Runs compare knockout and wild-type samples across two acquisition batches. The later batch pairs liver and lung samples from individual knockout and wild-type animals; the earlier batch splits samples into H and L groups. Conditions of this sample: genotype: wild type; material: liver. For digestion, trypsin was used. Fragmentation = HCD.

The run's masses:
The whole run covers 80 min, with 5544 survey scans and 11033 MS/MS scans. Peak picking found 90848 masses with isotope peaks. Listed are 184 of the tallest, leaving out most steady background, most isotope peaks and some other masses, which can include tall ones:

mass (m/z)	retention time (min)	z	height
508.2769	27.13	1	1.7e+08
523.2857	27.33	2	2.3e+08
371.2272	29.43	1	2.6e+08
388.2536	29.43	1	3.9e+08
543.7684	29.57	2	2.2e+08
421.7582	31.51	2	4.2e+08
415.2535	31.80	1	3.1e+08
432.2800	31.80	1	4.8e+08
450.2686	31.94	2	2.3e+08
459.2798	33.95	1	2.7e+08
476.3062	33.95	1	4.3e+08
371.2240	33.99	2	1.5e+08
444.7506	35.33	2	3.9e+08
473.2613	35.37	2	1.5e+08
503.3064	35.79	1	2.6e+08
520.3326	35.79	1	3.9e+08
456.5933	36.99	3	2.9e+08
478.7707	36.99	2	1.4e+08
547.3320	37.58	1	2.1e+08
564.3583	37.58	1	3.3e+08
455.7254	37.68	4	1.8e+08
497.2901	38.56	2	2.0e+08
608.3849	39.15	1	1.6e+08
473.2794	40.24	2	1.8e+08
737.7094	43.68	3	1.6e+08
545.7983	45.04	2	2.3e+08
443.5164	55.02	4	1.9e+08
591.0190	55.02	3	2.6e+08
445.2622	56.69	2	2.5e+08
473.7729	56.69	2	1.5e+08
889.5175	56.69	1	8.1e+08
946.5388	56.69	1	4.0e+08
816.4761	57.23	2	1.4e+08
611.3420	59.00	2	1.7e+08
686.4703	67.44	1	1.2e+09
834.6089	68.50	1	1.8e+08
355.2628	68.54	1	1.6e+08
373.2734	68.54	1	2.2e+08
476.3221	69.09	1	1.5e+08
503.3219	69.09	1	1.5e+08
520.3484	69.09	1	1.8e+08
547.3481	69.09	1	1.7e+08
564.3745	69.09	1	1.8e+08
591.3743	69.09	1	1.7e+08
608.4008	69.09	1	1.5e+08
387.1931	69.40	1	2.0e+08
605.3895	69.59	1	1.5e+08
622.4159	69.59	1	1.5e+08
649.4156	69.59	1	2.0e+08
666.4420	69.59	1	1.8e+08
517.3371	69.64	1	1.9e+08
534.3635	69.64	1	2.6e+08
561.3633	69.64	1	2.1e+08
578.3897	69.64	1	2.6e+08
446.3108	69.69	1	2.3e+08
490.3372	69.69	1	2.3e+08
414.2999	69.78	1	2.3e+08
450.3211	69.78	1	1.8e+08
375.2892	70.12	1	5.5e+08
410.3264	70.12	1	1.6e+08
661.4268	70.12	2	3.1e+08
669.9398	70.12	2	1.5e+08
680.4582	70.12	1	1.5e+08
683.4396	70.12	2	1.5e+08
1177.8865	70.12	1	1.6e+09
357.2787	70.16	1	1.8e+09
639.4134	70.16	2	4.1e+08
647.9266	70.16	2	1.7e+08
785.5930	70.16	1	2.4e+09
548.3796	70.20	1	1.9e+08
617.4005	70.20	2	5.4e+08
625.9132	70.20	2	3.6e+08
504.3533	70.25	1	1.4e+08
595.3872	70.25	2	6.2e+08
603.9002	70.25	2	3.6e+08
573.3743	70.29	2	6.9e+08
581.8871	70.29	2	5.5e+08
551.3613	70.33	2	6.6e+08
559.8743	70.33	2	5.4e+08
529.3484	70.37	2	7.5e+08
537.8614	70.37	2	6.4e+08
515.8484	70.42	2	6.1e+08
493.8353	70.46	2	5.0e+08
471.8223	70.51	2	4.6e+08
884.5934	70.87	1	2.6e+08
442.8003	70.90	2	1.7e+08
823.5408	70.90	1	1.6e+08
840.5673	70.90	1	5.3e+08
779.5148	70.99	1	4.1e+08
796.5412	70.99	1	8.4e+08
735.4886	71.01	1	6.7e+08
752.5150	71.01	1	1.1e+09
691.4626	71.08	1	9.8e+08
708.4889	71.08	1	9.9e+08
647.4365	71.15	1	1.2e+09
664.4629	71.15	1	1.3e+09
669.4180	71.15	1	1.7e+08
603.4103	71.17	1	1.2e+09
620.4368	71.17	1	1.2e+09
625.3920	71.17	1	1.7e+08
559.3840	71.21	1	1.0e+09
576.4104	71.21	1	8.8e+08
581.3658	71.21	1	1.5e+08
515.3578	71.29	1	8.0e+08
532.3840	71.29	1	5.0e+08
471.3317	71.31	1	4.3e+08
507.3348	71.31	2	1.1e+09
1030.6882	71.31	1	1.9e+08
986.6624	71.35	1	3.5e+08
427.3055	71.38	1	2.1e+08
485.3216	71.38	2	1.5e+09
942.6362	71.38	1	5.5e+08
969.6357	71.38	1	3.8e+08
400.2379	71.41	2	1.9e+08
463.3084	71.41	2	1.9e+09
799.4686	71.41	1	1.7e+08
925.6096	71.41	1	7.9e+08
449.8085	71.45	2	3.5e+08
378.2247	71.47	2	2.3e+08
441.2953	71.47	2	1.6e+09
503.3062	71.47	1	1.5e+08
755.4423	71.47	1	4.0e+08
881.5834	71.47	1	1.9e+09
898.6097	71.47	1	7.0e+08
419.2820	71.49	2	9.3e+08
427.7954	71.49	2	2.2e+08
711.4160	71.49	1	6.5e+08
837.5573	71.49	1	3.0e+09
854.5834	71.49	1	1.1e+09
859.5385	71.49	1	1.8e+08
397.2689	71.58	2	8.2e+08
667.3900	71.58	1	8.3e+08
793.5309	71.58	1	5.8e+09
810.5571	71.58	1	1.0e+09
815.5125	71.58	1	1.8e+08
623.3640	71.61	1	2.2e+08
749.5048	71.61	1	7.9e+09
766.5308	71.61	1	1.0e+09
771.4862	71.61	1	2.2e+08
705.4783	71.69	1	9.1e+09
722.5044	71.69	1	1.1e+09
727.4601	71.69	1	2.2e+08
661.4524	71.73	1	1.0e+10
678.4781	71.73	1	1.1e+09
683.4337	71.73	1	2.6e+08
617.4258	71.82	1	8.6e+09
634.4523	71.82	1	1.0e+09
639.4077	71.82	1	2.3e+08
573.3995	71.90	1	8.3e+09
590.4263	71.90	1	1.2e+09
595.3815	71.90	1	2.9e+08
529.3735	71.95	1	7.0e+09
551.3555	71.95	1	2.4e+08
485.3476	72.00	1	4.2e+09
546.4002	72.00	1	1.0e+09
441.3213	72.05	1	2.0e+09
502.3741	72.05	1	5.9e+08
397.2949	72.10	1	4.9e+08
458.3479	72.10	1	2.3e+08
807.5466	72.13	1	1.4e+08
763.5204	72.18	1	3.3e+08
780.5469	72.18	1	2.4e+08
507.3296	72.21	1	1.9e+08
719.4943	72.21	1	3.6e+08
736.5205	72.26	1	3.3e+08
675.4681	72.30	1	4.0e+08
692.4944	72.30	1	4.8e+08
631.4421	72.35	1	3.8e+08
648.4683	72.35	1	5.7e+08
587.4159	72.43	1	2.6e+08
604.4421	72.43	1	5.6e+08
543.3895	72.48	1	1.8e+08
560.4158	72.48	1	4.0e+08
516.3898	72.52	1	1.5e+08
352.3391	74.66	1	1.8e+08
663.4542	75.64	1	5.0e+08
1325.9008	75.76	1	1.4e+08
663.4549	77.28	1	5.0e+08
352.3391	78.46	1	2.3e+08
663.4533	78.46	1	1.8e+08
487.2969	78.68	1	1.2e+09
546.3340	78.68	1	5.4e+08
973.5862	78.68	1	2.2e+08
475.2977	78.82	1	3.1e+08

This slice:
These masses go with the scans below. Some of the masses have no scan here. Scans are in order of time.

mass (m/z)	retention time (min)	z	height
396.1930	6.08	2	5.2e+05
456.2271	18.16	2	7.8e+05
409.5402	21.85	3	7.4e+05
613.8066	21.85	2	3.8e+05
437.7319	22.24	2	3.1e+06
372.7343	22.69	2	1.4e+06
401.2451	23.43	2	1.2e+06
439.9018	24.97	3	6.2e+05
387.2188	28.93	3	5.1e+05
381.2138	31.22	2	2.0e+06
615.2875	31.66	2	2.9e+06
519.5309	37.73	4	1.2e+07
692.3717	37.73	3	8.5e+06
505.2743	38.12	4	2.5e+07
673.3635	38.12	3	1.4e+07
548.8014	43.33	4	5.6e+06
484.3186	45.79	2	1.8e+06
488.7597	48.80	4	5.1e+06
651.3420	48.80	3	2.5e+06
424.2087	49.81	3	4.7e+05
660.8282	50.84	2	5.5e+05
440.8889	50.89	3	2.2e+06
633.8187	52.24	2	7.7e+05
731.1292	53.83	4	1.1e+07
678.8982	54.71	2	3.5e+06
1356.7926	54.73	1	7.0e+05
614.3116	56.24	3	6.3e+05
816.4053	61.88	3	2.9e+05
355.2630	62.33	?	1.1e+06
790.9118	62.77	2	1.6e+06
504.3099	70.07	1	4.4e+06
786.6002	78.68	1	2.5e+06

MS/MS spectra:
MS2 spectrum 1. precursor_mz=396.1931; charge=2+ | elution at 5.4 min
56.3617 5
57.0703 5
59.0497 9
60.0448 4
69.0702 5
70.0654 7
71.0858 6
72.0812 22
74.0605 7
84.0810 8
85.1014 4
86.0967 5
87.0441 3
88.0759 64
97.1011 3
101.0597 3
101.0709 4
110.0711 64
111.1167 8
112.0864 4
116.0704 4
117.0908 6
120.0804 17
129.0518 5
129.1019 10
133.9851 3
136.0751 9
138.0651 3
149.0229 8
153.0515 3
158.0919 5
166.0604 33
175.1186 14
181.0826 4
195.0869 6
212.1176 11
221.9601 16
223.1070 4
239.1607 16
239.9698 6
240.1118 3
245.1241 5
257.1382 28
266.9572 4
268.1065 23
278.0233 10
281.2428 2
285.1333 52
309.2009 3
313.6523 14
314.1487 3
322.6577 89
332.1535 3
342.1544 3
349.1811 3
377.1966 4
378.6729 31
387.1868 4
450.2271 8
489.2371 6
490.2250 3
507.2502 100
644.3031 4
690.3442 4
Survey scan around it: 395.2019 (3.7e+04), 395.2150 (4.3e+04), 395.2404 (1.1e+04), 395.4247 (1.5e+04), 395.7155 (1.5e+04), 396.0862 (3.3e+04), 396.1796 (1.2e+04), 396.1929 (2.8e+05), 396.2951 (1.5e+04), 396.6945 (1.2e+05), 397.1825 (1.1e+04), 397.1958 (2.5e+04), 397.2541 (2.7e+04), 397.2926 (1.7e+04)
Fragment ions: 175.1186 = y1 +R | 349.1811 = y3 +SS | 450.2271 = y4 +T | 507.2502 = y5 +G | 644.3031 = y6 +H | 322.6577 = y6^2 | 285.1333 = b2 +FH | 342.1544 = b3 +G | 158.0919 = y1-NH3 | 245.1241 = y2-NH3 | 332.1535 = y3-NH3 | 489.2371 = y5-H2O | 490.2250 = y5-NH3 | 313.6523 = y6-H2O^2 | 257.1382 = a2 | 387.1868 = precursor-H2O^2 | 195.0869 = int. HG | 60.0448 = Imm-S | 74.0605 = Imm-T | 110.0711 = Imm-H | 112.0864 = Imm-R-NH3 | 120.0804 = Imm-F
Top hit: FHGTSSR [confident, 99%]

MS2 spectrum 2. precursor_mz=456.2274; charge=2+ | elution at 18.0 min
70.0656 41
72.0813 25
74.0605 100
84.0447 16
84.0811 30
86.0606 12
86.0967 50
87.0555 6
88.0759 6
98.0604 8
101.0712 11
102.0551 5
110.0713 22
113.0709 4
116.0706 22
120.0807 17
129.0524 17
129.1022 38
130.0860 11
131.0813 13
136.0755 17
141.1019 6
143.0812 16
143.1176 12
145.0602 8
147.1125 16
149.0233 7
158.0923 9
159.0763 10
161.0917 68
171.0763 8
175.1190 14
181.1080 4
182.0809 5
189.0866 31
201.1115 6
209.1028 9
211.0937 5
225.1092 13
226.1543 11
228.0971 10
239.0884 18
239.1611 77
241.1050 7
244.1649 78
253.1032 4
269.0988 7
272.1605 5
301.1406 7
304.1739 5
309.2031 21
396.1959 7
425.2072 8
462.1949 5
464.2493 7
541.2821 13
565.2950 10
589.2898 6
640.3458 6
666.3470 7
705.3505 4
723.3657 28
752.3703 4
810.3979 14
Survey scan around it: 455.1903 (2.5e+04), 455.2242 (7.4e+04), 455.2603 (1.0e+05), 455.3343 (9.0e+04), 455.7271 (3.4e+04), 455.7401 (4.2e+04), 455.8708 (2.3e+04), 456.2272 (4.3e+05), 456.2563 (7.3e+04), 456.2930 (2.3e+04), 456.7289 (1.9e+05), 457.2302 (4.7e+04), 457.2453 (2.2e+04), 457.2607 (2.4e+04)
Fragment ions: 147.1125 = y1 +K | 244.1649 = y2 +P | 464.2493 = y4 +GY | 565.2950 = y5 +T | 666.3470 = y6 +T | 723.3657 = y7 +G | 810.3979 = y8 +S | 189.0866 = b2 +TS | 129.1022 = y1-H2O | 130.0860 = y1-NH3 | 226.1543 = y2-H2O | 705.3505 = y7-H2O | 171.0763 = b2-H2O | 228.0971 = b3-H2O | 74.0605 = a1 | 161.0917 = a2 | 131.0813 = int. GT-CO | 145.0602 = int. SG | 159.0763 = int. GT | 70.0656 = Imm-P | 84.0811 = Imm-K-NH3 | 136.0755 = Imm-Y
Top hit: TSGTTGYPK [confident, 99%]

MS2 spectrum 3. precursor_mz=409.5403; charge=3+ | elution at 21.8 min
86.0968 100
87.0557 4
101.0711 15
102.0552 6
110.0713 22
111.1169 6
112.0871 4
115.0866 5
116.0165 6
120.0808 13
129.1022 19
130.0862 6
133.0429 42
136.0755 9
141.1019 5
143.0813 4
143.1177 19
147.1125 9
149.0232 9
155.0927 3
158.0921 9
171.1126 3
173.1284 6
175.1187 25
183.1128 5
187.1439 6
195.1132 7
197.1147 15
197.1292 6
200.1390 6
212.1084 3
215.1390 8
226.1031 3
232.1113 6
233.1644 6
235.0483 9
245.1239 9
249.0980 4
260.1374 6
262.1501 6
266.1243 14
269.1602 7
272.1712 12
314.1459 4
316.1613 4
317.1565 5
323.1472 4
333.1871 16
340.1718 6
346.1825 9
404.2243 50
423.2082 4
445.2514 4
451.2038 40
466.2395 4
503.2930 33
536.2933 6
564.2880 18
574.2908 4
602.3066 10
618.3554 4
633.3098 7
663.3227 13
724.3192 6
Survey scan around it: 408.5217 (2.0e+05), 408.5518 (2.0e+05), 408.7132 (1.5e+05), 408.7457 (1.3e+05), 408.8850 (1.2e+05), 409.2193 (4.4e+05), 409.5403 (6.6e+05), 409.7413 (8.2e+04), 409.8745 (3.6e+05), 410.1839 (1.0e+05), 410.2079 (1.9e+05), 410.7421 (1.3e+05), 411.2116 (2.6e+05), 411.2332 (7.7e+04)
Fragment ions: 175.1187 = y1 +R | 262.1501 = y2 +S | 333.1871 = y3 +A | 404.2243 = y4 +A | 503.2930 = y5 +V | 663.3227 = y6 +C[Carbamidomethyl] | 266.1243 = b2 +HQ | 323.1472 = b3 +G | 451.2038 = b4 +Q | 226.1031 = b4^2 | 564.2880 = b5 +I | 724.3192 = b6 +C[Carbamidomethyl] | 158.0921 = y1-NH3 | 245.1239 = y2-NH3 | 316.1613 = y3-NH3 | 249.0980 = b2-NH3 | 423.2082 = a4 | 536.2933 = a5 | 115.0866 = int. AA-CO | 143.0813 = int. AA | 143.1177 = int. VA-CO | 171.1126 = int. VA | 314.1459 = int. QGQ | 86.0968 = Imm-L/I | 101.0711 = Imm-Q | 110.0713 = Imm-H | 112.0871 = Imm-R-NH3 | 133.0429 = Imm-C(cam)
Top hit: HQGQIC[Carbamidomethyl]VAASR [confident, 99%]

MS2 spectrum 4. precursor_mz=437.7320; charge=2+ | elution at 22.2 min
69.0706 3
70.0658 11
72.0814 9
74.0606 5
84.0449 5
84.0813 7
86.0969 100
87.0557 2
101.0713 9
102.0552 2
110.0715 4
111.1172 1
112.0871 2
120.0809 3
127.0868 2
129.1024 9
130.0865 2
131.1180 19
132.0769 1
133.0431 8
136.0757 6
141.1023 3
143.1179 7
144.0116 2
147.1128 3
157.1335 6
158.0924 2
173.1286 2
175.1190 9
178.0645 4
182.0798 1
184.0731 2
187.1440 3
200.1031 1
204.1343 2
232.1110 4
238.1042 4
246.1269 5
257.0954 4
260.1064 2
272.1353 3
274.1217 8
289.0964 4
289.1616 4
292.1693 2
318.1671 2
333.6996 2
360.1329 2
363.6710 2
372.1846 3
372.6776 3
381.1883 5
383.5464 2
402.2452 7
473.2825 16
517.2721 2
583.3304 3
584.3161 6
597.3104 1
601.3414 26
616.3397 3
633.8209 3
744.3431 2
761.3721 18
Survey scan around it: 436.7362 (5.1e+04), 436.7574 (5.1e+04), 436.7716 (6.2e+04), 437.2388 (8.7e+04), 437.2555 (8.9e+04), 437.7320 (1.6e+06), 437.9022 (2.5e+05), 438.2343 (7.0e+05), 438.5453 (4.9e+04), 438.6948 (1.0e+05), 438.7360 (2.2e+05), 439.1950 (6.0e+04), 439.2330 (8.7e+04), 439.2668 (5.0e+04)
Fragment ions: 175.1190 = y1 +R | 289.1616 = y2 +N | 402.2452 = y3 +L | 473.2825 = y4 +A | 601.3414 = y5 +Q | 761.3721 = y6 +C[Carbamidomethyl] | 381.1883 = y6^2 | 274.1217 = b2 +IC[Carbamidomethyl] | 158.0924 = y1-NH3 | 272.1353 = y2-NH3 | 584.3161 = y5-NH3 | 744.3431 = y6-NH3 | 372.6776 = y6-NH3^2 | 246.1269 = a2 | 200.1031 = int. QA | 289.0964 = int. C[Carbamidomethyl]Q | 360.1329 = int. C[Carbamidomethyl]QA | 84.0449 = Imm-Q-NH3 | 86.0969 = Imm-L/I | 87.0557 = Imm-N | 101.0713 = Imm-Q | 112.0871 = Imm-R-NH3 | 133.0431 = Imm-C(cam)
Top hit: IC[Carbamidomethyl]QALNR [confident, 99%]

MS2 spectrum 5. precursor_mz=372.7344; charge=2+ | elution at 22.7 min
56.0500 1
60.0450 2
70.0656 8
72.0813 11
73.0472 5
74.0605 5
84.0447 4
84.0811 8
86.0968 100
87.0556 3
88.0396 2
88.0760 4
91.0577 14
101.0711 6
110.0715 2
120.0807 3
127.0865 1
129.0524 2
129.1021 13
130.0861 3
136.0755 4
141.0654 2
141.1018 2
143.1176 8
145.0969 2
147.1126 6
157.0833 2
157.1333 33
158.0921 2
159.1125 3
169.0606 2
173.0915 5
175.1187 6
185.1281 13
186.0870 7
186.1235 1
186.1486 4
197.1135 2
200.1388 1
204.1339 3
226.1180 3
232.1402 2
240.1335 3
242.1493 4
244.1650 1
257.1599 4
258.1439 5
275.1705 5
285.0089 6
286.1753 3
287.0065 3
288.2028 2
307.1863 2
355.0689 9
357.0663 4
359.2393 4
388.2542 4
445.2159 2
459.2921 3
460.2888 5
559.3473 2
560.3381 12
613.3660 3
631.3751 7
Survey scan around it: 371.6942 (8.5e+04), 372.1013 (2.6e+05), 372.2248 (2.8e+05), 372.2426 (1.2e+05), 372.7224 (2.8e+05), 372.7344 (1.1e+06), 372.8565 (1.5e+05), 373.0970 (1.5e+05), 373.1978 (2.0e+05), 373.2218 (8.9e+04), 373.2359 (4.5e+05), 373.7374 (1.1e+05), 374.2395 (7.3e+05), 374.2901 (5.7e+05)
Fragment ions: 147.1126 = y1 +K | 275.1705 = y2 +Q | 388.2542 = y3 +L | 459.2921 = y4 +A | 560.3381 = y5 +T | 631.3751 = y6 +A | 185.1281 = b2 +LA | 286.1753 = b3 +T | 129.1021 = y1-H2O | 130.0861 = y1-NH3 | 257.1599 = y2-H2O | 258.1439 = y2-NH3 | 613.3660 = y6-H2O | 307.1863 = y6-H2O^2 | 157.1333 = a2 | 145.0969 = int. AT-CO | 173.0915 = int. AT | 242.1493 = int. LQ | 74.0605 = Imm-T | 84.0447 = Imm-Q-NH3 | 84.0811 = Imm-K-NH3 | 86.0968 = Imm-L/I | 101.0711 = Imm-Q
Top hit: LATALQK [confident, 98%]

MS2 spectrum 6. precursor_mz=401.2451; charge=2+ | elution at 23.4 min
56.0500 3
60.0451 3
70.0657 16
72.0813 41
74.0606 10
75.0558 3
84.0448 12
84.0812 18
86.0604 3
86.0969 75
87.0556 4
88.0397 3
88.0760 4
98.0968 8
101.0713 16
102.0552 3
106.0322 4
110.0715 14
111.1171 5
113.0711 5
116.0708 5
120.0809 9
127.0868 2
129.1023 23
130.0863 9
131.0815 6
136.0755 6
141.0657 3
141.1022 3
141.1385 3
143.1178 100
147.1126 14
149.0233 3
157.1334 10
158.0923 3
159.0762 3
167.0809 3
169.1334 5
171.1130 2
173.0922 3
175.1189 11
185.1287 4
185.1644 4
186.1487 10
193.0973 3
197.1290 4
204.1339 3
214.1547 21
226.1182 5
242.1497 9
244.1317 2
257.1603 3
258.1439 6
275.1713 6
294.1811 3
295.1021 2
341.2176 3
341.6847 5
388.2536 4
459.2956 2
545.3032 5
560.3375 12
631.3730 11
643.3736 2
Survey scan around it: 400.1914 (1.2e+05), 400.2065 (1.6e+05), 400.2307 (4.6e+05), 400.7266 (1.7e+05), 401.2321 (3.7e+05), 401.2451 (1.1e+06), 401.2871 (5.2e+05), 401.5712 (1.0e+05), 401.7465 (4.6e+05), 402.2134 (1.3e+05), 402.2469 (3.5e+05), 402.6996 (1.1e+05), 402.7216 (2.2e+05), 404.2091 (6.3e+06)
Compared with scan 5, the neutral mass is about 57.02 Da heavier. The peaks in common include scan 5's y1, y2, y3, y4, y5 and y6. Shifted by that mass: scan 5's b2 to 242.1497.
Fragment ions: 147.1126 = y1 +K | 275.1713 = y2 +Q | 388.2536 = y3 +L | 459.2956 = y4 +A | 560.3375 = y5 +T | 631.3730 = y6 +A | 171.1130 = b1 +[Carbamidomethyl]-L | 242.1497 = b2 +A | 129.1023 = y1-H2O | 130.0863 = y1-NH3 | 257.1603 = y2-H2O | 258.1439 = y2-NH3 | 143.1178 = a1 | 214.1547 = a2 | 157.1334 = int. AL-CO | 173.0922 = int. AT | 185.1287 = int. AL | 74.0606 = Imm-T | 84.0448 = Imm-Q-NH3 | 84.0812 = Imm-K-NH3 | 86.0969 = Imm-L/I | 101.0713 = Imm-Q
Top hit: [Carbamidomethyl]-LATALQK [fairly confident, 85%]; or none of these [doubtful, 15%]

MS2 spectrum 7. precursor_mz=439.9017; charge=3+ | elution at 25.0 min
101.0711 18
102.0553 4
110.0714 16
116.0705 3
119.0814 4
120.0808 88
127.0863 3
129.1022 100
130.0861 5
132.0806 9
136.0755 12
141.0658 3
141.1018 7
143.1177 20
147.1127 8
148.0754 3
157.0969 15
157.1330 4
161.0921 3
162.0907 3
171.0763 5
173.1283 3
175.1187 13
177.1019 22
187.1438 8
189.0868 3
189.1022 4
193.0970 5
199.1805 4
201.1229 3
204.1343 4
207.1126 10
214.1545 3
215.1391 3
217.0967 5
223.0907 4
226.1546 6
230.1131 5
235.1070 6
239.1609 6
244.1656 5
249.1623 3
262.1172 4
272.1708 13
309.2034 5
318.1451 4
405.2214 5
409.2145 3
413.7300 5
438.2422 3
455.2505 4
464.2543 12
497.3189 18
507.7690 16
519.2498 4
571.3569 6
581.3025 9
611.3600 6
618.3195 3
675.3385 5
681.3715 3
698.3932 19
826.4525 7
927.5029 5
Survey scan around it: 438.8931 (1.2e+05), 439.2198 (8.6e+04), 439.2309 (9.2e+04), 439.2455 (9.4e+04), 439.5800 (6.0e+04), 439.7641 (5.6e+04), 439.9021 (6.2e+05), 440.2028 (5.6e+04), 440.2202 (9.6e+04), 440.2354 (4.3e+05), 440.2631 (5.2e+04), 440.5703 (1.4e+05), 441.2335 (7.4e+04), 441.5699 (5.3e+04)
Fragment ions: 175.1187 = y1 +R | 272.1708 = y2 +P | 497.3189 = y4 +PK | 249.1623 = y4^2 | 611.3600 = y5 +N | 698.3932 = y6 +S | 826.4525 = y7 +Q | 413.7300 = y7^2 | 927.5029 = y8 +T | 464.2543 = y8^2 | 507.7690 = y9^2 +S | 581.3025 = y10^2 +F | 157.0969 = b2 +GV | 681.3715 = y6-NH3 | 455.2505 = y8-H2O^2 | 129.1022 = a2 | 161.0921 = int. ST-CO | 171.0763 = int. ST-H2O | 189.0868 = int. ST | 207.1126 = int. FS-CO | 217.0967 = int. FS-H2O | 226.1546 = int. PK | 230.1131 = int. TQ | 235.1070 = int. FS | 101.0711 = Imm-Q | 120.0808 = Imm-F
Top hit: GVFSTQSNPKPR [confident, 99%]

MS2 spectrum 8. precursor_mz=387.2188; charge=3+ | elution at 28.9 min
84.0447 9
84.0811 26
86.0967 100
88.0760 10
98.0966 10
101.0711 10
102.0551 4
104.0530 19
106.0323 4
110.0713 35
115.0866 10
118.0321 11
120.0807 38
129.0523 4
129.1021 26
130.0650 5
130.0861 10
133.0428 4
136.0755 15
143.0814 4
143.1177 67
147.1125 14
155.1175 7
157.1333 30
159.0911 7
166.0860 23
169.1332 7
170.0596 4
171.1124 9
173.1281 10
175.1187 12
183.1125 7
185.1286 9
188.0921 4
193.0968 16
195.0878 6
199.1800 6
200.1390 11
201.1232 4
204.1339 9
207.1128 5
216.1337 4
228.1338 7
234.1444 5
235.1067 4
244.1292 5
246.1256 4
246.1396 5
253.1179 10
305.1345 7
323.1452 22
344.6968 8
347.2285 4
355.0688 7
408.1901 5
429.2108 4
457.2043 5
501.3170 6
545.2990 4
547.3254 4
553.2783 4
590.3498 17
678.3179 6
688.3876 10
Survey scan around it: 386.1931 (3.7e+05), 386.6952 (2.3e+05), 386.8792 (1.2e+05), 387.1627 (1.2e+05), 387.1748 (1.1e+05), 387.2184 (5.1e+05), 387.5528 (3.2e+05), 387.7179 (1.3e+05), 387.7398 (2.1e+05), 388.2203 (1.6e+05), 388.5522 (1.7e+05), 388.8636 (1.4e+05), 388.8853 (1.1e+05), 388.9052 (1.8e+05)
Fragment ions: nothing assigned
Top hit: unassigned

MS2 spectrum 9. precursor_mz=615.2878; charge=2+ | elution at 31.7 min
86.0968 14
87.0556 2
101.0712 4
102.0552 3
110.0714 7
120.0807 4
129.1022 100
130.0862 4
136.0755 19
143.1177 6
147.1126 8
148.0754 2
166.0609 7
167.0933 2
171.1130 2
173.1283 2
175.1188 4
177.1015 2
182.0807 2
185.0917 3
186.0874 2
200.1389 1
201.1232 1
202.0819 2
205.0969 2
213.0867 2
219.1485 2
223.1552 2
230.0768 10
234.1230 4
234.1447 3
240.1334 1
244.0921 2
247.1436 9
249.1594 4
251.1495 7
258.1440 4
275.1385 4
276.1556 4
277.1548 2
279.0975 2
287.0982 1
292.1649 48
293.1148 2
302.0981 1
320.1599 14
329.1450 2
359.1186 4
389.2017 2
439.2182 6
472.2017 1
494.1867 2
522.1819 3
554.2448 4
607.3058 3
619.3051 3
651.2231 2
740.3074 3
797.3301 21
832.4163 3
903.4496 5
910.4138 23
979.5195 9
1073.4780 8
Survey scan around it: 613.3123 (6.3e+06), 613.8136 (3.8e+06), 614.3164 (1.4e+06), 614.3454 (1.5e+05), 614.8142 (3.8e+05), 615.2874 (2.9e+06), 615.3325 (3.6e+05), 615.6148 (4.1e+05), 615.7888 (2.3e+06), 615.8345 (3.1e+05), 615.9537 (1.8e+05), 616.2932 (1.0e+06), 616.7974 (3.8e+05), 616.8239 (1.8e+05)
Fragment ions: 147.1126 = y1 +K | 276.1556 = y2 +E | 439.2182 = y3 +Y | 554.2448 = y4 +D | 740.3074 = y6 +GE | 797.3301 = y7 +G | 910.4138 = y8 +I | 1073.4780 = y9 +Y | 320.1599 = b2 +[Carbamidomethyl]-VY | 130.0862 = y1-NH3 | 258.1440 = y2-H2O | 129.1022 = a1 | 292.1649 = a2 | 143.1177 = int. IG-CO | 171.1130 = int. IG | 244.0921 = int. GGE | 249.1594 = int. YI-CO | 277.1548 = int. YI | 279.0975 = int. DY | 293.1148 = int. YE | 302.0981 = int. GED | 359.1186 = int. GGED | 86.0968 = Imm-L/I | 102.0552 = Imm-E | 136.0755 = Imm-Y
Top hit: [Carbamidomethyl]-VYIGGEDYEK [fairly confident, 90%]

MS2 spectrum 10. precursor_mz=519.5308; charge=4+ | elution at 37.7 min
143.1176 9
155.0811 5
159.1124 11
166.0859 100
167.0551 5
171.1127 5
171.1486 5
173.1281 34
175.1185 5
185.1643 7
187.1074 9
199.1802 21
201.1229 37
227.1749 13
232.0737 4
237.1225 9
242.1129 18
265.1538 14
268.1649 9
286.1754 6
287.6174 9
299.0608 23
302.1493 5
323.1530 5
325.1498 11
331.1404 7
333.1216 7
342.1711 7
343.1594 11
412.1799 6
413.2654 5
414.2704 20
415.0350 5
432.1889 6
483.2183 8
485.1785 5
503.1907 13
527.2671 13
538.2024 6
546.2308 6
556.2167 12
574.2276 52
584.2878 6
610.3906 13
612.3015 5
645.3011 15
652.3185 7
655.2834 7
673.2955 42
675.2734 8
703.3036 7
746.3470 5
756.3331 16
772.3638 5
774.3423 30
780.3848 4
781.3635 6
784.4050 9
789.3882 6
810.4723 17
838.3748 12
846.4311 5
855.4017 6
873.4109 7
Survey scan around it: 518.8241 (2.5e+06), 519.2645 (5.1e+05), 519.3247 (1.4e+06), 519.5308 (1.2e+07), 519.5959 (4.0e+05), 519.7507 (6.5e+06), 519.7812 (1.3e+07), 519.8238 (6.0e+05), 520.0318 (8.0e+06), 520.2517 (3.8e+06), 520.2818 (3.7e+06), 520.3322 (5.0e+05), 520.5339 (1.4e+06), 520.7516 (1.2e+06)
Fragment ions: 175.1185 = y1 +R | 527.2671 = y5 | 784.4050 = y8 +GSI | 789.3882 = y16^2 | 187.1074 = b2 +VS | 286.1754 = b3 +V | 780.3848 = y16-H2O^2 | 268.1649 = b3-H2O | 159.1124 = a2
Top hit: VSVVLGGDH[Carbamidomethyl]SLAVGSISGHAR [doubtful, 30%]; or VSVVLGGDHSLAVGSISGH[Carbamidomethyl]AR [doubtful, 5%]; or none of these [leaning, 65%]
Localization is not certain.

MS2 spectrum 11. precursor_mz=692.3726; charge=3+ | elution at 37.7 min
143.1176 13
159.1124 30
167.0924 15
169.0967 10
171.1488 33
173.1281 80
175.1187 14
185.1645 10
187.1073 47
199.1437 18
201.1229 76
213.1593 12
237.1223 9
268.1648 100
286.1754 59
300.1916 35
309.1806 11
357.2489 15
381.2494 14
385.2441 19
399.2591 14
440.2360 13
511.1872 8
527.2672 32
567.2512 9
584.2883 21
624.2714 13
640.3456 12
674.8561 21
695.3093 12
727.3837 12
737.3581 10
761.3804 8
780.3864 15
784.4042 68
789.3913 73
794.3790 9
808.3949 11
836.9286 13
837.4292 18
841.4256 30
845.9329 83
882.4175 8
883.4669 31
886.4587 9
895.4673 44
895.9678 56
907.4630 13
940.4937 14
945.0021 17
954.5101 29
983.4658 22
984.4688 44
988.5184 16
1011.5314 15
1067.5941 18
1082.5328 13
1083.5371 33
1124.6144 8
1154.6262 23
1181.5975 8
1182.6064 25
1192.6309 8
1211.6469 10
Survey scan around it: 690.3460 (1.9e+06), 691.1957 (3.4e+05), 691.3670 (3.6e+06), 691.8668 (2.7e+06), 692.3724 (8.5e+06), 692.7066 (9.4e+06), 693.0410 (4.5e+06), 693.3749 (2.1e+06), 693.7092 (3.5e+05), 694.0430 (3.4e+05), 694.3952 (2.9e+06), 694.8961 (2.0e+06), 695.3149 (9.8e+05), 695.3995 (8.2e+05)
Fragment ions: 175.1187 = y1 +R | 440.2360 = y4 +GHA | 527.2672 = y5 +S | 640.3456 = y6 +I | 727.3837 = y7 +S | 784.4042 = y8 +G | 883.4669 = y9 +V | 954.5101 = y10 +A | 1067.5941 = y11 +L | 1154.6262 = y12 +S | 789.3913 = y16^2 | 845.9329 = y17^2 +L | 895.4673 = y18^2 +V | 945.0021 = y19^2 +V | 988.5184 = y20^2 +S | 187.1073 = b2 +VS | 286.1754 = b3 +V | 385.2441 = b4 +V | 1192.6309 = b12 | 780.3864 = y16-H2O^2 | 836.9286 = y17-H2O^2 | 886.4587 = y18-H2O^2 | 169.0967 = b2-H2O | 268.1648 = b3-H2O | 159.1124 = a2 | 357.2489 = a4 | 171.1488 = int. VV-CO | 173.1281 = int. SL-CO | 185.1645 = int. VL-CO | 199.1437 = int. VV | 201.1229 = int. SL | 213.1593 = int. VL | 399.2591 = int. SVVL | 837.4292 = y17-H2O^2+i | 895.9678 = y18^2+i
Top hit: VSVVLGGDH[Carbamidomethyl]SLAVGSISGHAR [leaning, 70%]; or none of these [doubtful, 30%]

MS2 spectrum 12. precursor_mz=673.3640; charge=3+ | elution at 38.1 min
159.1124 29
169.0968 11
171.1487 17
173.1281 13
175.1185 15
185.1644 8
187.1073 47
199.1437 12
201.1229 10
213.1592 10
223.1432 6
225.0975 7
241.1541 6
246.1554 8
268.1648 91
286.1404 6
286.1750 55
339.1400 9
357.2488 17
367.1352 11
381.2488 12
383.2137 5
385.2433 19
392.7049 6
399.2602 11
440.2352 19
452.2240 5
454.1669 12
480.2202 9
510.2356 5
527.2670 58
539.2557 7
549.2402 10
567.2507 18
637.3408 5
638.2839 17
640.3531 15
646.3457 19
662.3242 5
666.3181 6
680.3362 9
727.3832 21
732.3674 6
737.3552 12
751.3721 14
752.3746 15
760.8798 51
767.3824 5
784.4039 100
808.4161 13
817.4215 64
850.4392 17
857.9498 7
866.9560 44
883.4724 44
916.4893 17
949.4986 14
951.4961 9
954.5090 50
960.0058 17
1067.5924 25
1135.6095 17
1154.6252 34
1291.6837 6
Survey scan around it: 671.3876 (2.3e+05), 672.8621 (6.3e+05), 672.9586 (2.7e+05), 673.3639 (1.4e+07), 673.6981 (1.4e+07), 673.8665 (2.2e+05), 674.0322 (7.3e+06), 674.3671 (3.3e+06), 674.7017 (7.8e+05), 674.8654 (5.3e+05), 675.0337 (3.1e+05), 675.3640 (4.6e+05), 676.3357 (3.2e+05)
Fragment ions: 175.1185 = y1 +R | 246.1554 = y2 +A | 383.2137 = y3 +H | 440.2352 = y4 +G | 527.2670 = y5 +S | 640.3531 = y6 +I | 727.3832 = y7 +S | 784.4039 = y8 +G | 392.7049 = y8^2 | 883.4724 = y9 +V | 954.5090 = y10 +A | 1067.5924 = y11 +L | 1154.6252 = y12 +S | 732.3674 = y15^2 +GDH | 760.8798 = y16^2 +G | 817.4215 = y17^2 +L | 866.9560 = y18^2 +V | 916.4893 = y19^2 +V | 960.0058 = y20^2 +S | 187.1073 = b2 +VS | 286.1750 = b3 +V | 385.2433 = b4 +V | 1135.6095 = b12 | 646.3457 = b14^2 +VG | 510.2356 = y5-NH3 | 767.3824 = y8-NH3 | 808.4161 = y17-H2O^2 | 857.9498 = y18-H2O^2 | 169.0968 = b2-H2O | 268.1648 = b3-H2O | 637.3408 = b14-H2O^2 | 159.1124 = a2 | 357.2488 = a4 | 171.1487 = int. VV-CO | 173.1281 = int. SL-CO | 185.1644 = int. VL-CO | 199.1437 = int. VV | 201.1229 = int. SL | 213.1592 = int. VL | 225.0975 = int. HS | 367.1352 = int. GGDH | 399.2602 = int. SVVL
Top hit: VSVVLGGDHSLAVGSISGHAR [confident, 99%]

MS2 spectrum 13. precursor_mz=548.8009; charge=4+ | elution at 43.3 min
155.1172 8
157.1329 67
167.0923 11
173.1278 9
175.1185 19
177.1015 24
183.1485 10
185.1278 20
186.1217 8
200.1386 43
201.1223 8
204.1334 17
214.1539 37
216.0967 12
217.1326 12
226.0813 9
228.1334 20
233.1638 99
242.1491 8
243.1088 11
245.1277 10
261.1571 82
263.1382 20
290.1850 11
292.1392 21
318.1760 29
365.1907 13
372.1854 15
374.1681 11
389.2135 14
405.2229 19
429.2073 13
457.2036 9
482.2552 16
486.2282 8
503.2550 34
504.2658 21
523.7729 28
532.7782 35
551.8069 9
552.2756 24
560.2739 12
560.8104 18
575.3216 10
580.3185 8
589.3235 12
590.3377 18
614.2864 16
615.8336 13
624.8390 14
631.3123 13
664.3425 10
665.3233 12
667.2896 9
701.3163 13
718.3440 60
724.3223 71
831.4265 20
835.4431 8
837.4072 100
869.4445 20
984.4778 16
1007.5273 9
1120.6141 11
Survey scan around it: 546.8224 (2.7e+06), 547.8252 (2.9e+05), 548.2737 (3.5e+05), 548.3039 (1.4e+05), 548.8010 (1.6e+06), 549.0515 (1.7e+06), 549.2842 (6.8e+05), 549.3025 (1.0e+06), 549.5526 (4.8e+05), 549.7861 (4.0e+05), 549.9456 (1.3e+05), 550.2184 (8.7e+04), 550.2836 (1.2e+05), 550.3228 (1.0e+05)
Fragment ions: 204.1334 = y2 +GK | 261.1571 = y3 +G | 389.2135 = y4 +Q | 503.2550 = y5 +N | 631.3123 = y6 +Q | 718.3440 = y7 +S | 831.4265 = y8 +L | 242.1491 = b2 +[Carbamidomethyl]-AL | 624.8390 = b11^2 | 186.1217 = y2-H2O | 372.1854 = y4-NH3 | 486.2282 = y5-NH3 | 614.2864 = y6-NH3 | 701.3163 = y7-NH3 | 615.8336 = b11-H2O^2 | 214.1539 = a2 | 243.1088 = int. QGG | 292.1392 = int. PGH | 374.1681 = int. PFE | 405.2229 = int. LPGH
Top hit: [Carbamidomethyl]-ALPGHLKPFETLLSQNQGGK [doubtful, 30%]; or ALPGH[Carbamidomethyl]LKPFETLLSQNQGGK [doubtful, 5%]; or none of these [leaning, 65%]
Localization is not certain.

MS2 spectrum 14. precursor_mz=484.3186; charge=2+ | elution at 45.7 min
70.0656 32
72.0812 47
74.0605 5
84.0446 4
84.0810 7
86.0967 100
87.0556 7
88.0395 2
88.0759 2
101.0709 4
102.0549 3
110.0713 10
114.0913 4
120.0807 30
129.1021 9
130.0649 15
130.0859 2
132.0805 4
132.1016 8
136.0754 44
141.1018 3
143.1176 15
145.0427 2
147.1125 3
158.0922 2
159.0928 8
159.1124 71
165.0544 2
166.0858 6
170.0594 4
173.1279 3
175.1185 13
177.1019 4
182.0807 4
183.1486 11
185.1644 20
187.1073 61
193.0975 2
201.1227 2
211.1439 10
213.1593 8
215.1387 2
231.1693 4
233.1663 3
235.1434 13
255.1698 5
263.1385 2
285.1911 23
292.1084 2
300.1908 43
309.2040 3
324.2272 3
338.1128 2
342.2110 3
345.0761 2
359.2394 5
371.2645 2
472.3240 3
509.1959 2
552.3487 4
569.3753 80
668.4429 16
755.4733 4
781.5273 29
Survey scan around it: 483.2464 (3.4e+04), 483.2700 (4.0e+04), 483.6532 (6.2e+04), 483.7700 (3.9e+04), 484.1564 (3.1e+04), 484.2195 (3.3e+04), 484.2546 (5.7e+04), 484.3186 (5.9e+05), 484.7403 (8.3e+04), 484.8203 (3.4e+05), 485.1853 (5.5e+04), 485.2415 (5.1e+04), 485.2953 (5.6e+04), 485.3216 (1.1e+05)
Fragment ions: 175.1185 = y1 +R | 359.2394 = y3 +LA | 472.3240 = y4 +L | 569.3753 = y5 +P | 285.1911 = y5^2 | 668.4429 = y6 +V | 781.5273 = y7 +L | 187.1073 = b2 +SV | 300.1908 = b3 +L | 158.0922 = y1-NH3 | 342.2110 = y3-NH3 | 552.3487 = y5-NH3 | 159.1124 = a2 | 183.1486 = int. PL-CO | 185.1644 = int. VL-CO | 211.1439 = int. PL | 213.1593 = int. VL | 324.2272 = int. PLL | 70.0656 = Imm-P | 72.0812 = Imm-V | 86.0967 = Imm-L/I
Top hit: SVLVPLLAR [confident, 99%]

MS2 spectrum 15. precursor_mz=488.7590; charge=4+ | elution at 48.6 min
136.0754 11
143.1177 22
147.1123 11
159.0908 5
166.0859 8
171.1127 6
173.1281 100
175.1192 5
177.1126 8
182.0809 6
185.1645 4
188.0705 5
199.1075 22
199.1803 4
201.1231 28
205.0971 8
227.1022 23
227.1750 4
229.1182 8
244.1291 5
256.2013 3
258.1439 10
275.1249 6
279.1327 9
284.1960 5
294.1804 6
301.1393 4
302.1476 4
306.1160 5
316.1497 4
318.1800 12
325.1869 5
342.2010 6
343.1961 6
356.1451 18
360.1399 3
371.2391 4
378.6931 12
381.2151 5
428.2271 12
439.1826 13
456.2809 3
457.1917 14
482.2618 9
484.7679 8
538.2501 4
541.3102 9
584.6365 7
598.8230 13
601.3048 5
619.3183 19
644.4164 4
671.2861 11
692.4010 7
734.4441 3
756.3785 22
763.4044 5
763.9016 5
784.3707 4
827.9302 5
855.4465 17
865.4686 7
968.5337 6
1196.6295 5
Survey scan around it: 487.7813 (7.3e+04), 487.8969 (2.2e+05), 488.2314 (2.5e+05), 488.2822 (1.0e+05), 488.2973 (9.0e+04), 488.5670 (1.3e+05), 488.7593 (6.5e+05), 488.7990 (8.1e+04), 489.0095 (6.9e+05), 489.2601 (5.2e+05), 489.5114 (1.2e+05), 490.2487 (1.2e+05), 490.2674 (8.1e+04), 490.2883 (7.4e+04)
Fragment ions: 147.1123 = y1 +K | 294.1804 = y2 +F | 381.2151 = y3 +S | 482.2618 = y4 +T | 619.3183 = y5 +H | 378.6931 = y6^2 +H | 855.4465 = y7 +V | 428.2271 = y7^2 | 968.5337 = y8 +I | 484.7679 = y8^2 | 541.3102 = y9^2 +L | 598.8230 = y10^2 +D | 763.4044 = y13^2 +ETV | 827.9302 = y14^2 +E | 584.6365 = y15^3 +P | 201.1231 = b2 +SL | 756.3785 = b7 | 1196.6295 = b11 | 601.3048 = y5-H2O | 538.2501 = b5-H2O | 173.1281 = a2 | 199.1075 = int. PE-CO | 199.1803 = int. LI-CO | 227.1022 = int. PE | 227.1750 = int. LI | 229.1182 = int. DL | 275.1249 = int. HH | 316.1497 = int. TVD | 342.2010 = int. DLI | 356.1451 = int. PEE | 360.1399 = int. EET | 457.1917 = int. PEET | 671.2861 = int. PEETVD | 763.9016 = y13^2+i
Top hit: SLPEETVDLIVHHTSFK [confident, 99%]

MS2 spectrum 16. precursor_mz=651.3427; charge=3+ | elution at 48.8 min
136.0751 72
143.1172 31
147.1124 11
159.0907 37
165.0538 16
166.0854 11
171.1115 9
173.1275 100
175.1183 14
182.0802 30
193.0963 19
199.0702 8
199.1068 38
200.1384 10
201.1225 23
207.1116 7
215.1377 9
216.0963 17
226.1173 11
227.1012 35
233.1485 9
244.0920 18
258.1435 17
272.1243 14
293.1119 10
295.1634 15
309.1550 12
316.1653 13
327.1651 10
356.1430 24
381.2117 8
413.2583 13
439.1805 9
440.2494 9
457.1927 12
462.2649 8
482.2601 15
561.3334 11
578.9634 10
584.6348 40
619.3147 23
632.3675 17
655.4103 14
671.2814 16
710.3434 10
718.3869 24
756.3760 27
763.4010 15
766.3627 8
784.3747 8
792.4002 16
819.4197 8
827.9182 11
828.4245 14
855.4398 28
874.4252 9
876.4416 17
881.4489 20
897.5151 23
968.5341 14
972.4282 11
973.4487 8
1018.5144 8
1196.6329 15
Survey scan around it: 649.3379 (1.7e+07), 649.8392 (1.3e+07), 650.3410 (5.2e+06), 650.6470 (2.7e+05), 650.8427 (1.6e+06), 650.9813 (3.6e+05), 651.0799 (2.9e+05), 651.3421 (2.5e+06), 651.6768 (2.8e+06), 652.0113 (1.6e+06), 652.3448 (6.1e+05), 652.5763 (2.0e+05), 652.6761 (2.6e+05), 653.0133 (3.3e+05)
Same neutral mass as scan 15, at another charge and at about the same time. Recurring here: scan 15's y3, y4, y5, y7, y8, y13^2, y14^2 and y15^3.
Fragment ions: 147.1124 = y1 +K | 381.2117 = y3 +SF | 482.2601 = y4 +T | 619.3147 = y5 +H | 855.4398 = y7 +VH | 968.5341 = y8 +I | 763.4010 = y13^2 | 827.9182 = y14^2 +E | 876.4416 = y15^2 +P | 584.6348 = y15^3 | 201.1225 = b2 +SL | 756.3760 = b7 | 1196.6329 = b11 | 819.4197 = y14-NH3^2 | 173.1275 = a2 | 356.1430 = int. PEE | 457.1927 = int. PEET | 671.2814 = int. PEETVD | 828.4245 = y14^2+i
Top hit: SLPEETVDLIVHHTSFK [confident, 99%]

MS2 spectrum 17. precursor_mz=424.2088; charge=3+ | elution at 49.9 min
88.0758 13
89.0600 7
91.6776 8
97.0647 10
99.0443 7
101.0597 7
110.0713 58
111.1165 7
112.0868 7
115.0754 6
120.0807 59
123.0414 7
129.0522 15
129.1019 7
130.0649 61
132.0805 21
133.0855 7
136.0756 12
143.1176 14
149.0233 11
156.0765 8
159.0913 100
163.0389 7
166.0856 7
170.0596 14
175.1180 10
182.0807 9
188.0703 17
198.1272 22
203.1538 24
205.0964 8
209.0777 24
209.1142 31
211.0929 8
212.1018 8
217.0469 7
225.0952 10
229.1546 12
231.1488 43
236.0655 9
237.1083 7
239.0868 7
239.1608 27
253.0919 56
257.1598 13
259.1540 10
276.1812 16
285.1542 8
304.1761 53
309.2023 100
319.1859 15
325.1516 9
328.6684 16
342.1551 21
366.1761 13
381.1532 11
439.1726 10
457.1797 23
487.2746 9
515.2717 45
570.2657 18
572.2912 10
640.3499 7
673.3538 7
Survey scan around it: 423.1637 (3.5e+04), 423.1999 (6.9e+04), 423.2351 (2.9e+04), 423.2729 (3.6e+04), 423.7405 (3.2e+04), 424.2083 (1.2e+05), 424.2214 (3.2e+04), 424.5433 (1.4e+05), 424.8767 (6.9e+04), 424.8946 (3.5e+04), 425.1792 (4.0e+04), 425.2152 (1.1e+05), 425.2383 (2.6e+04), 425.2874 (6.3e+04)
Fragment ions: 205.0964 = y1 +W | 342.1551 = y2 +H | 457.1797 = y3 +D | 570.2657 = y4 +L | 304.1761 = b2 +RF | 515.2717 = b4 +PN | 439.1726 = y3-H2O | 276.1812 = a2 | 487.2746 = a4 | 366.1761 = int. LDH | 110.0713 = Imm-H | 112.0868 = Imm-R-NH3 | 120.0807 = Imm-F | 159.0913 = Imm-W
Top hit: RFPNWLDHW [confident, 99%]

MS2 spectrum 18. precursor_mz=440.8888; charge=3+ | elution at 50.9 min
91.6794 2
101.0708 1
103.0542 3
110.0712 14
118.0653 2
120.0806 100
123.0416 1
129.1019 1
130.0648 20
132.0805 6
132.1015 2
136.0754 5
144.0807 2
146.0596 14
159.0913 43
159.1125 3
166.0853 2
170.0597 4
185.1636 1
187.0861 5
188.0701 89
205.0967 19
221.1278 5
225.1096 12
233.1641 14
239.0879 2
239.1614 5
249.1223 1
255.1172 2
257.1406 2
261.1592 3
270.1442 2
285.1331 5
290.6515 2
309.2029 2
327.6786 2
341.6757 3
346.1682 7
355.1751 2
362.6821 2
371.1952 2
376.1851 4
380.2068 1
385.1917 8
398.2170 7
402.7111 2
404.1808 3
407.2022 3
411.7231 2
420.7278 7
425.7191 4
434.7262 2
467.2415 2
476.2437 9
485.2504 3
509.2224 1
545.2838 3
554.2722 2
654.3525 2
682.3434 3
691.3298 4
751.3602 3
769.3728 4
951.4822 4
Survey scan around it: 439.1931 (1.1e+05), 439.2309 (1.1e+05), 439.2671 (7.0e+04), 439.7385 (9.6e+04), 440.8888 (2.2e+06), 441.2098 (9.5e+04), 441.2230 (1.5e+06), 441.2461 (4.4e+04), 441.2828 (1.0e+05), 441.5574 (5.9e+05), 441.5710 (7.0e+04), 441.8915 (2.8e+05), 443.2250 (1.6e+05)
Fragment ions: 205.0967 = y1 +W | 261.1592 = b2 +FL | 398.2170 = b3 +H | 545.2838 = b4 +F | 682.3434 = b5 +H | 341.6757 = b5^2 | 769.3728 = b6 +S | 385.1917 = b6^2 | 434.7262 = b7^2 +V | 485.2504 = b8^2 +T | 187.0861 = y1-H2O | 380.2068 = b3-H2O | 751.3602 = b6-H2O | 376.1851 = b6-H2O^2 | 425.7191 = b7-H2O^2 | 951.4822 = b8-H2O | 476.2437 = b8-H2O^2 | 233.1641 = a2 | 654.3525 = a5 | 221.1278 = int. TF-CO | 249.1223 = int. TF | 257.1406 = int. HF-CO | 285.1331 = int. HF | 509.2224 = int. HFHS | 110.0712 = Imm-H | 120.0806 = Imm-F | 159.0913 = Imm-W
Top hit: FLHFHSVTFW [confident, 99%]

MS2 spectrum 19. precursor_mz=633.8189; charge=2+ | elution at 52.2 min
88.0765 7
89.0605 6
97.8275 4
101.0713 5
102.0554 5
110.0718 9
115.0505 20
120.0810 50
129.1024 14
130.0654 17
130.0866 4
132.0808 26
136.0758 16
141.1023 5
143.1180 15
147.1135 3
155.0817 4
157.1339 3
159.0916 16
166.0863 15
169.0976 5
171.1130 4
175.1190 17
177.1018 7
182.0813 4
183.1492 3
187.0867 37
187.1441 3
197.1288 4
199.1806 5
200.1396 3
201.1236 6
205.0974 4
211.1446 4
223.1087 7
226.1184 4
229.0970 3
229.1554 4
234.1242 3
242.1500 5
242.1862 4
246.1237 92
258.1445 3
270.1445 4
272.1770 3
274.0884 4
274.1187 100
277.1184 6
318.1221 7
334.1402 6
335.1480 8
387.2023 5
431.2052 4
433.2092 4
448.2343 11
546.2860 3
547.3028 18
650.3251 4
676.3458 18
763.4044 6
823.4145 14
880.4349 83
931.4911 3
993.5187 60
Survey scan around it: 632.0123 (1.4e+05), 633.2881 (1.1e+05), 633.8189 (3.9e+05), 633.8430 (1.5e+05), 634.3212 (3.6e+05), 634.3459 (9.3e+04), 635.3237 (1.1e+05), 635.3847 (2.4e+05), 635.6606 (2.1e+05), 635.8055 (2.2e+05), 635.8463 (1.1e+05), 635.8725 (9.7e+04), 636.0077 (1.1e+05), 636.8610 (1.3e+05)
Fragment ions: 175.1190 = y1 +R | 335.1480 = y2 +C[Carbamidomethyl] | 448.2343 = y3 +L | 547.3028 = y4 +V | 676.3458 = y5 +E | 823.4145 = y6 +F | 880.4349 = y7 +G | 993.5187 = y8 +L | 274.1187 = b2 +SW | 387.2023 = b3 +L | 318.1221 = y2-NH3 | 431.2052 = y3-NH3 | 246.1237 = a2 | 143.1180 = int. LG-CO | 171.1130 = int. LG | 177.1018 = int. GF-CO | 205.0974 = int. GF | 277.1184 = int. FE | 334.1402 = int. GFE | 433.2092 = int. GFEV | 102.0554 = Imm-E | 120.0810 = Imm-F | 159.0916 = Imm-W
Top hit: SWLGFEVLC[Carbamidomethyl]R [confident, 99%]

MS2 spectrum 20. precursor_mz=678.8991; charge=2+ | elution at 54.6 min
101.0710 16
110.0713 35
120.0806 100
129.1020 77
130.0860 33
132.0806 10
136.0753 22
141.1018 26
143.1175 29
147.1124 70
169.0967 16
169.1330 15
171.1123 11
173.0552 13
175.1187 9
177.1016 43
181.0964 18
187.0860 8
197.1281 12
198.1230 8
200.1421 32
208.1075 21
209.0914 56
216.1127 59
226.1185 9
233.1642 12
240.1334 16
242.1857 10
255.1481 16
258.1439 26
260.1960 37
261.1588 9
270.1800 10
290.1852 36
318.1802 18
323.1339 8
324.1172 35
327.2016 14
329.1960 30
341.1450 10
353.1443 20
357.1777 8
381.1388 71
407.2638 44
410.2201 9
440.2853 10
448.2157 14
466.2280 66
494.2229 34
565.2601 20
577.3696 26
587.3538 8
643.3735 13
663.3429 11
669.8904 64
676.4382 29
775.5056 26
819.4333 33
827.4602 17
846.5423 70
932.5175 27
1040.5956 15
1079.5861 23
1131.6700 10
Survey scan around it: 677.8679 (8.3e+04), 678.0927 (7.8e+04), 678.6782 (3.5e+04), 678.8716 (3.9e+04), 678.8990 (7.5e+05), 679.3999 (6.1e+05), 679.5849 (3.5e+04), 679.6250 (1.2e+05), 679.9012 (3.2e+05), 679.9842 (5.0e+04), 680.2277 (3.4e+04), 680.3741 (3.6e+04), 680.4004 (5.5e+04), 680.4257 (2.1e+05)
Fragment ions: 147.1124 = y1 +K | 260.1960 = y2 +L | 407.2638 = y3 +F | 577.3696 = y5 +GI | 676.4382 = y6 +V | 775.5056 = y7 +V | 846.5423 = y8 +A | 1131.6700 = y11 +DGI | 226.1185 = b2 +QP | 341.1450 = b3 +D | 129.1020 = y1-H2O | 130.0860 = y1-NH3 | 242.1857 = y2-H2O | 208.1075 = b2-H2O | 209.0914 = b2-NH3 | 323.1339 = b3-H2O | 324.1172 = b3-NH3 | 381.1388 = b4-NH3 | 494.2229 = b5-NH3 | 565.2601 = b6-NH3 | 663.3429 = b7-H2O | 819.4333 = b9-H2O | 932.5175 = b10-H2O | 1079.5861 = b11-H2O | 101.0710 = a1 | 198.1230 = a2 | 669.8904 = precursor-H2O^2 | 143.1175 = int. GI-CO | 171.1123 = int. GI | 173.0552 = int. DG | 233.1642 = int. IF-CO | 261.1588 = int. IF | 270.1800 = int. AVV | 318.1802 = int. GIF | 327.2016 = int. AVVG | 357.1777 = int. DGIA | 120.0806 = Imm-F
Top hit: QPDGIAVVGIFLK [confident, 99%]

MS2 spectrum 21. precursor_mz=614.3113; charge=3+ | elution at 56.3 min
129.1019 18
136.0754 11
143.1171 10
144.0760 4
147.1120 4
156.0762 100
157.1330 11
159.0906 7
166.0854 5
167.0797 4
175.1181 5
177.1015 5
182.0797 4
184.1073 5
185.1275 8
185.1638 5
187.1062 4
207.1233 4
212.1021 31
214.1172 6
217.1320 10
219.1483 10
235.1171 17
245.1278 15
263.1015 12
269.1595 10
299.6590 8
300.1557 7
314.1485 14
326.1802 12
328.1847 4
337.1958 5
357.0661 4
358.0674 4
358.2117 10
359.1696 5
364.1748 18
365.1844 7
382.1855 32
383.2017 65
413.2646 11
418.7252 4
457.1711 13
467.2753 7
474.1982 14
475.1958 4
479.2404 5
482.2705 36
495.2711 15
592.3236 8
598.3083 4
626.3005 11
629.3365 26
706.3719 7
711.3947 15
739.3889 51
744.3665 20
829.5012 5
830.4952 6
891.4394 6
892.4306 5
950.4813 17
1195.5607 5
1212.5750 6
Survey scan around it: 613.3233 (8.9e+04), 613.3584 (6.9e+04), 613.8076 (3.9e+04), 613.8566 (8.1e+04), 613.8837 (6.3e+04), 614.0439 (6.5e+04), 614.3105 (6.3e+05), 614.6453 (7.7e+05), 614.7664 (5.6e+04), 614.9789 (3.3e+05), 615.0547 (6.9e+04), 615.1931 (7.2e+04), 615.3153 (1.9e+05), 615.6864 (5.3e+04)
Fragment ions: 156.0762 = y1 +H | 269.1595 = y2 +L | 326.1802 = y3 +G | 383.2017 = y4 +G | 482.2705 = y5 +V | 629.3365 = y6 +F | 744.3665 = y7 +D | 891.4394 = y8 +F | 245.1278 = b2 +FP | 382.1855 = b3 +H | 479.2404 = b4 +P | 626.3005 = b5 +F | 739.3889 = b6 +L | 418.7252 = b7^2 +P | 950.4813 = b8 +N | 1212.5750 = b10 +FD | 364.1748 = b3-H2O | 1195.5607 = b10-NH3 | 217.1320 = a2 | 598.3083 = a5 | 711.3947 = a6 | 184.1073 = int. PN-CO | 207.1233 = int. PH-CO | 212.1021 = int. PN | 214.1172 = int. VGG | 235.1171 = int. PH | 263.1015 = int. FD | 358.2117 = int. PFL | 359.1696 = int. PNF | 474.1982 = int. PNFD | 495.2711 = int. HPFL | 592.3236 = int. PHPFL
Top hit: FPHPFLPNFDFVGGLH [confident, 99%]

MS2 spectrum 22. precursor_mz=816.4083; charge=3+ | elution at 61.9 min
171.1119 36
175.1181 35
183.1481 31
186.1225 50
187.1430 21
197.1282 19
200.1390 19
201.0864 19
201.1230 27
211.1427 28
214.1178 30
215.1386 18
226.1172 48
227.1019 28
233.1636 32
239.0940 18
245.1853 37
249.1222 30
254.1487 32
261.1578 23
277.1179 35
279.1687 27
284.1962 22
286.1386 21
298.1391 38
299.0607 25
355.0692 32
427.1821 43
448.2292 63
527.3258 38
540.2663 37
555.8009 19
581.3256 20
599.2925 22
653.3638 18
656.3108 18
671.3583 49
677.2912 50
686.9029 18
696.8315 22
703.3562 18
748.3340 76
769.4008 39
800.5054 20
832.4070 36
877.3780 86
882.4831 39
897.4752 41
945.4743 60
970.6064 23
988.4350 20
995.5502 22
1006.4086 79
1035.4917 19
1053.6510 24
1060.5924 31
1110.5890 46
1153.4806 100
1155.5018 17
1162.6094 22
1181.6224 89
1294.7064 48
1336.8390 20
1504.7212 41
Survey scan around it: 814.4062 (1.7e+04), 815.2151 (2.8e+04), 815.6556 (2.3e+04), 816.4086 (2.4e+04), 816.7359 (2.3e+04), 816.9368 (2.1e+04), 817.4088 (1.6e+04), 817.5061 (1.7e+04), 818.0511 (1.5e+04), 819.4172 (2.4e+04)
Fragment ions: 175.1181 = y1 +R | 448.2292 = y3 +SW | 677.2912 = y5 +ND | 748.3340 = y6 +A | 877.3780 = y7 +E | 1006.4086 = y8 +E | 1153.4806 = y9 +F | 214.1178 = b2 +NV | 599.2925 = b5 +TFH | 656.3108 = b6 +G | 769.4008 = b7 +I | 882.4831 = b8 +L | 995.5502 = b9 +L | 1110.5890 = b10 +D | 555.8009 = b10^2 | 1181.6224 = b11 +A | 1294.7064 = b12 +L | 298.1391 = b3-NH3 | 1035.4917 = b19-NH3^2 | 186.1225 = a2 | 171.1119 = int. GI | 201.0864 = int. EA | 201.1230 = int. VT | 233.1636 = int. LF-CO | 249.1222 = int. TF | 261.1578 = int. LF | 277.1179 = int. FE | 284.1962 = int. GIL
Top hit: NVTFHGILLDALFEEANDSWR [confident, 99%]

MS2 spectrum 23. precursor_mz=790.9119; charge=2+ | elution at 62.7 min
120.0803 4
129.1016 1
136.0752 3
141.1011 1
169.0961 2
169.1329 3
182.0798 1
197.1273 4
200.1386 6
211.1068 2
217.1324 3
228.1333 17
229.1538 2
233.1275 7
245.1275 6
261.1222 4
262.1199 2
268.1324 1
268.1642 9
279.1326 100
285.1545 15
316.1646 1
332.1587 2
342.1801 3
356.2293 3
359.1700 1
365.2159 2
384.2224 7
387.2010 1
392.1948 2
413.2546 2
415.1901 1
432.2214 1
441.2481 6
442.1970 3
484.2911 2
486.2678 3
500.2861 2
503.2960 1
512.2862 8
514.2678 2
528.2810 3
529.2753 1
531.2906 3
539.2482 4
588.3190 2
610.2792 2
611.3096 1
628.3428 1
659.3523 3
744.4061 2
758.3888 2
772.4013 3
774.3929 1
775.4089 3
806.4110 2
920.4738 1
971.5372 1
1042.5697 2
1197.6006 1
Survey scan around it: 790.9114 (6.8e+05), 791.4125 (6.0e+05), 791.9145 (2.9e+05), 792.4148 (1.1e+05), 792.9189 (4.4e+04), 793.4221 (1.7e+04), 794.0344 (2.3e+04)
Fragment ions: 182.0798 = y1 +Y | 279.1326 = y2 +P | 442.1970 = y3 +Y | 539.2482 = y4 +P | 610.2792 = y5 +A | 806.4110 = y7 +PV | 1197.6006 = y10 +FPF | 228.1333 = b2 +NL | 285.1545 = b3 +G | 384.2224 = b4 +V | 531.2906 = b5 +F | 628.3428 = b6 +P | 775.4089 = b7 +F | 971.5372 = b9 +PV | 1042.5697 = b10 +A | 261.1222 = y2-H2O | 211.1068 = b2-NH3 | 268.1324 = b3-NH3 | 514.2678 = b5-NH3 | 611.3096 = b6-NH3 | 758.3888 = b7-NH3 | 200.1386 = a2 | 356.2293 = a4 | 503.2960 = a5 | 141.1011 = int. AP-CO | 169.0961 = int. AP | 169.1329 = int. PV-CO | 197.1273 = int. PV | 217.1324 = int. FP-CO | 245.1275 = int. FP | 268.1642 = int. PVA | 332.1587 = int. APY | 342.1801 = int. PFP | 365.2159 = int. PVAP | 392.1948 = int. FPF | 441.2481 = int. PFPV | 512.2862 = int. PFPVA | 528.2810 = int. PVAPY | 120.0803 = Imm-F | 136.0752 = Imm-Y
Top hit: NLGVFPFPVAPYPY [confident, 99%]

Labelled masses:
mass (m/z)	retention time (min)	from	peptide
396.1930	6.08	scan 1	FHGTSSR
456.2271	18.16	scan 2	TSGTTGYPK
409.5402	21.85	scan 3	HQGQIC[Carbamidomethyl]VAASR
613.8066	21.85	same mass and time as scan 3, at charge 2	HQGQIC[Carbamidomethyl]VAASR
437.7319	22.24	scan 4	IC[Carbamidomethyl]QALNR
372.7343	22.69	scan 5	LATALQK
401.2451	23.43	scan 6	[Carbamidomethyl]-LATALQK
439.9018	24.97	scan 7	GVFSTQSNPKPR
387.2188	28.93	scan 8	not assigned
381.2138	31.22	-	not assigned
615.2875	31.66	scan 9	[Carbamidomethyl]-VYIGGEDYEK
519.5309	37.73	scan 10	VSVVLGGDH[Carbamidomethyl]SLAVGSISGHAR (only a guess)
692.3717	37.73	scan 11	VSVVLGGDH[Carbamidomethyl]SLAVGSISGHAR (uncertain)
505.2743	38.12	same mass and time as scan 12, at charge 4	VSVVLGGDHSLAVGSISGHAR
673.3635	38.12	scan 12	VSVVLGGDHSLAVGSISGHAR
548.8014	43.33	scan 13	[Carbamidomethyl]-ALPGHLKPFETLLSQNQGGK (only a guess)
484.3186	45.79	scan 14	SVLVPLLAR
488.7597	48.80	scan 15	SLPEETVDLIVHHTSFK
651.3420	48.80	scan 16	SLPEETVDLIVHHTSFK
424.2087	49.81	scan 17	RFPNWLDHW
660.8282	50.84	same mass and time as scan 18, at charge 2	FLHFHSVTFW
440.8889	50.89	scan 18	FLHFHSVTFW
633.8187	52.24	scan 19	SWLGFEVLC[Carbamidomethyl]R
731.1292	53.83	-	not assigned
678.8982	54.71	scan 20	QPDGIAVVGIFLK
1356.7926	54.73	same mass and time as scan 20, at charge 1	QPDGIAVVGIFLK
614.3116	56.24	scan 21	FPHPFLPNFDFVGGLH
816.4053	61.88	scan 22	NVTFHGILLDALFEEANDSWR
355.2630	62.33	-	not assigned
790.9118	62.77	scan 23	NLGVFPFPVAPYPY
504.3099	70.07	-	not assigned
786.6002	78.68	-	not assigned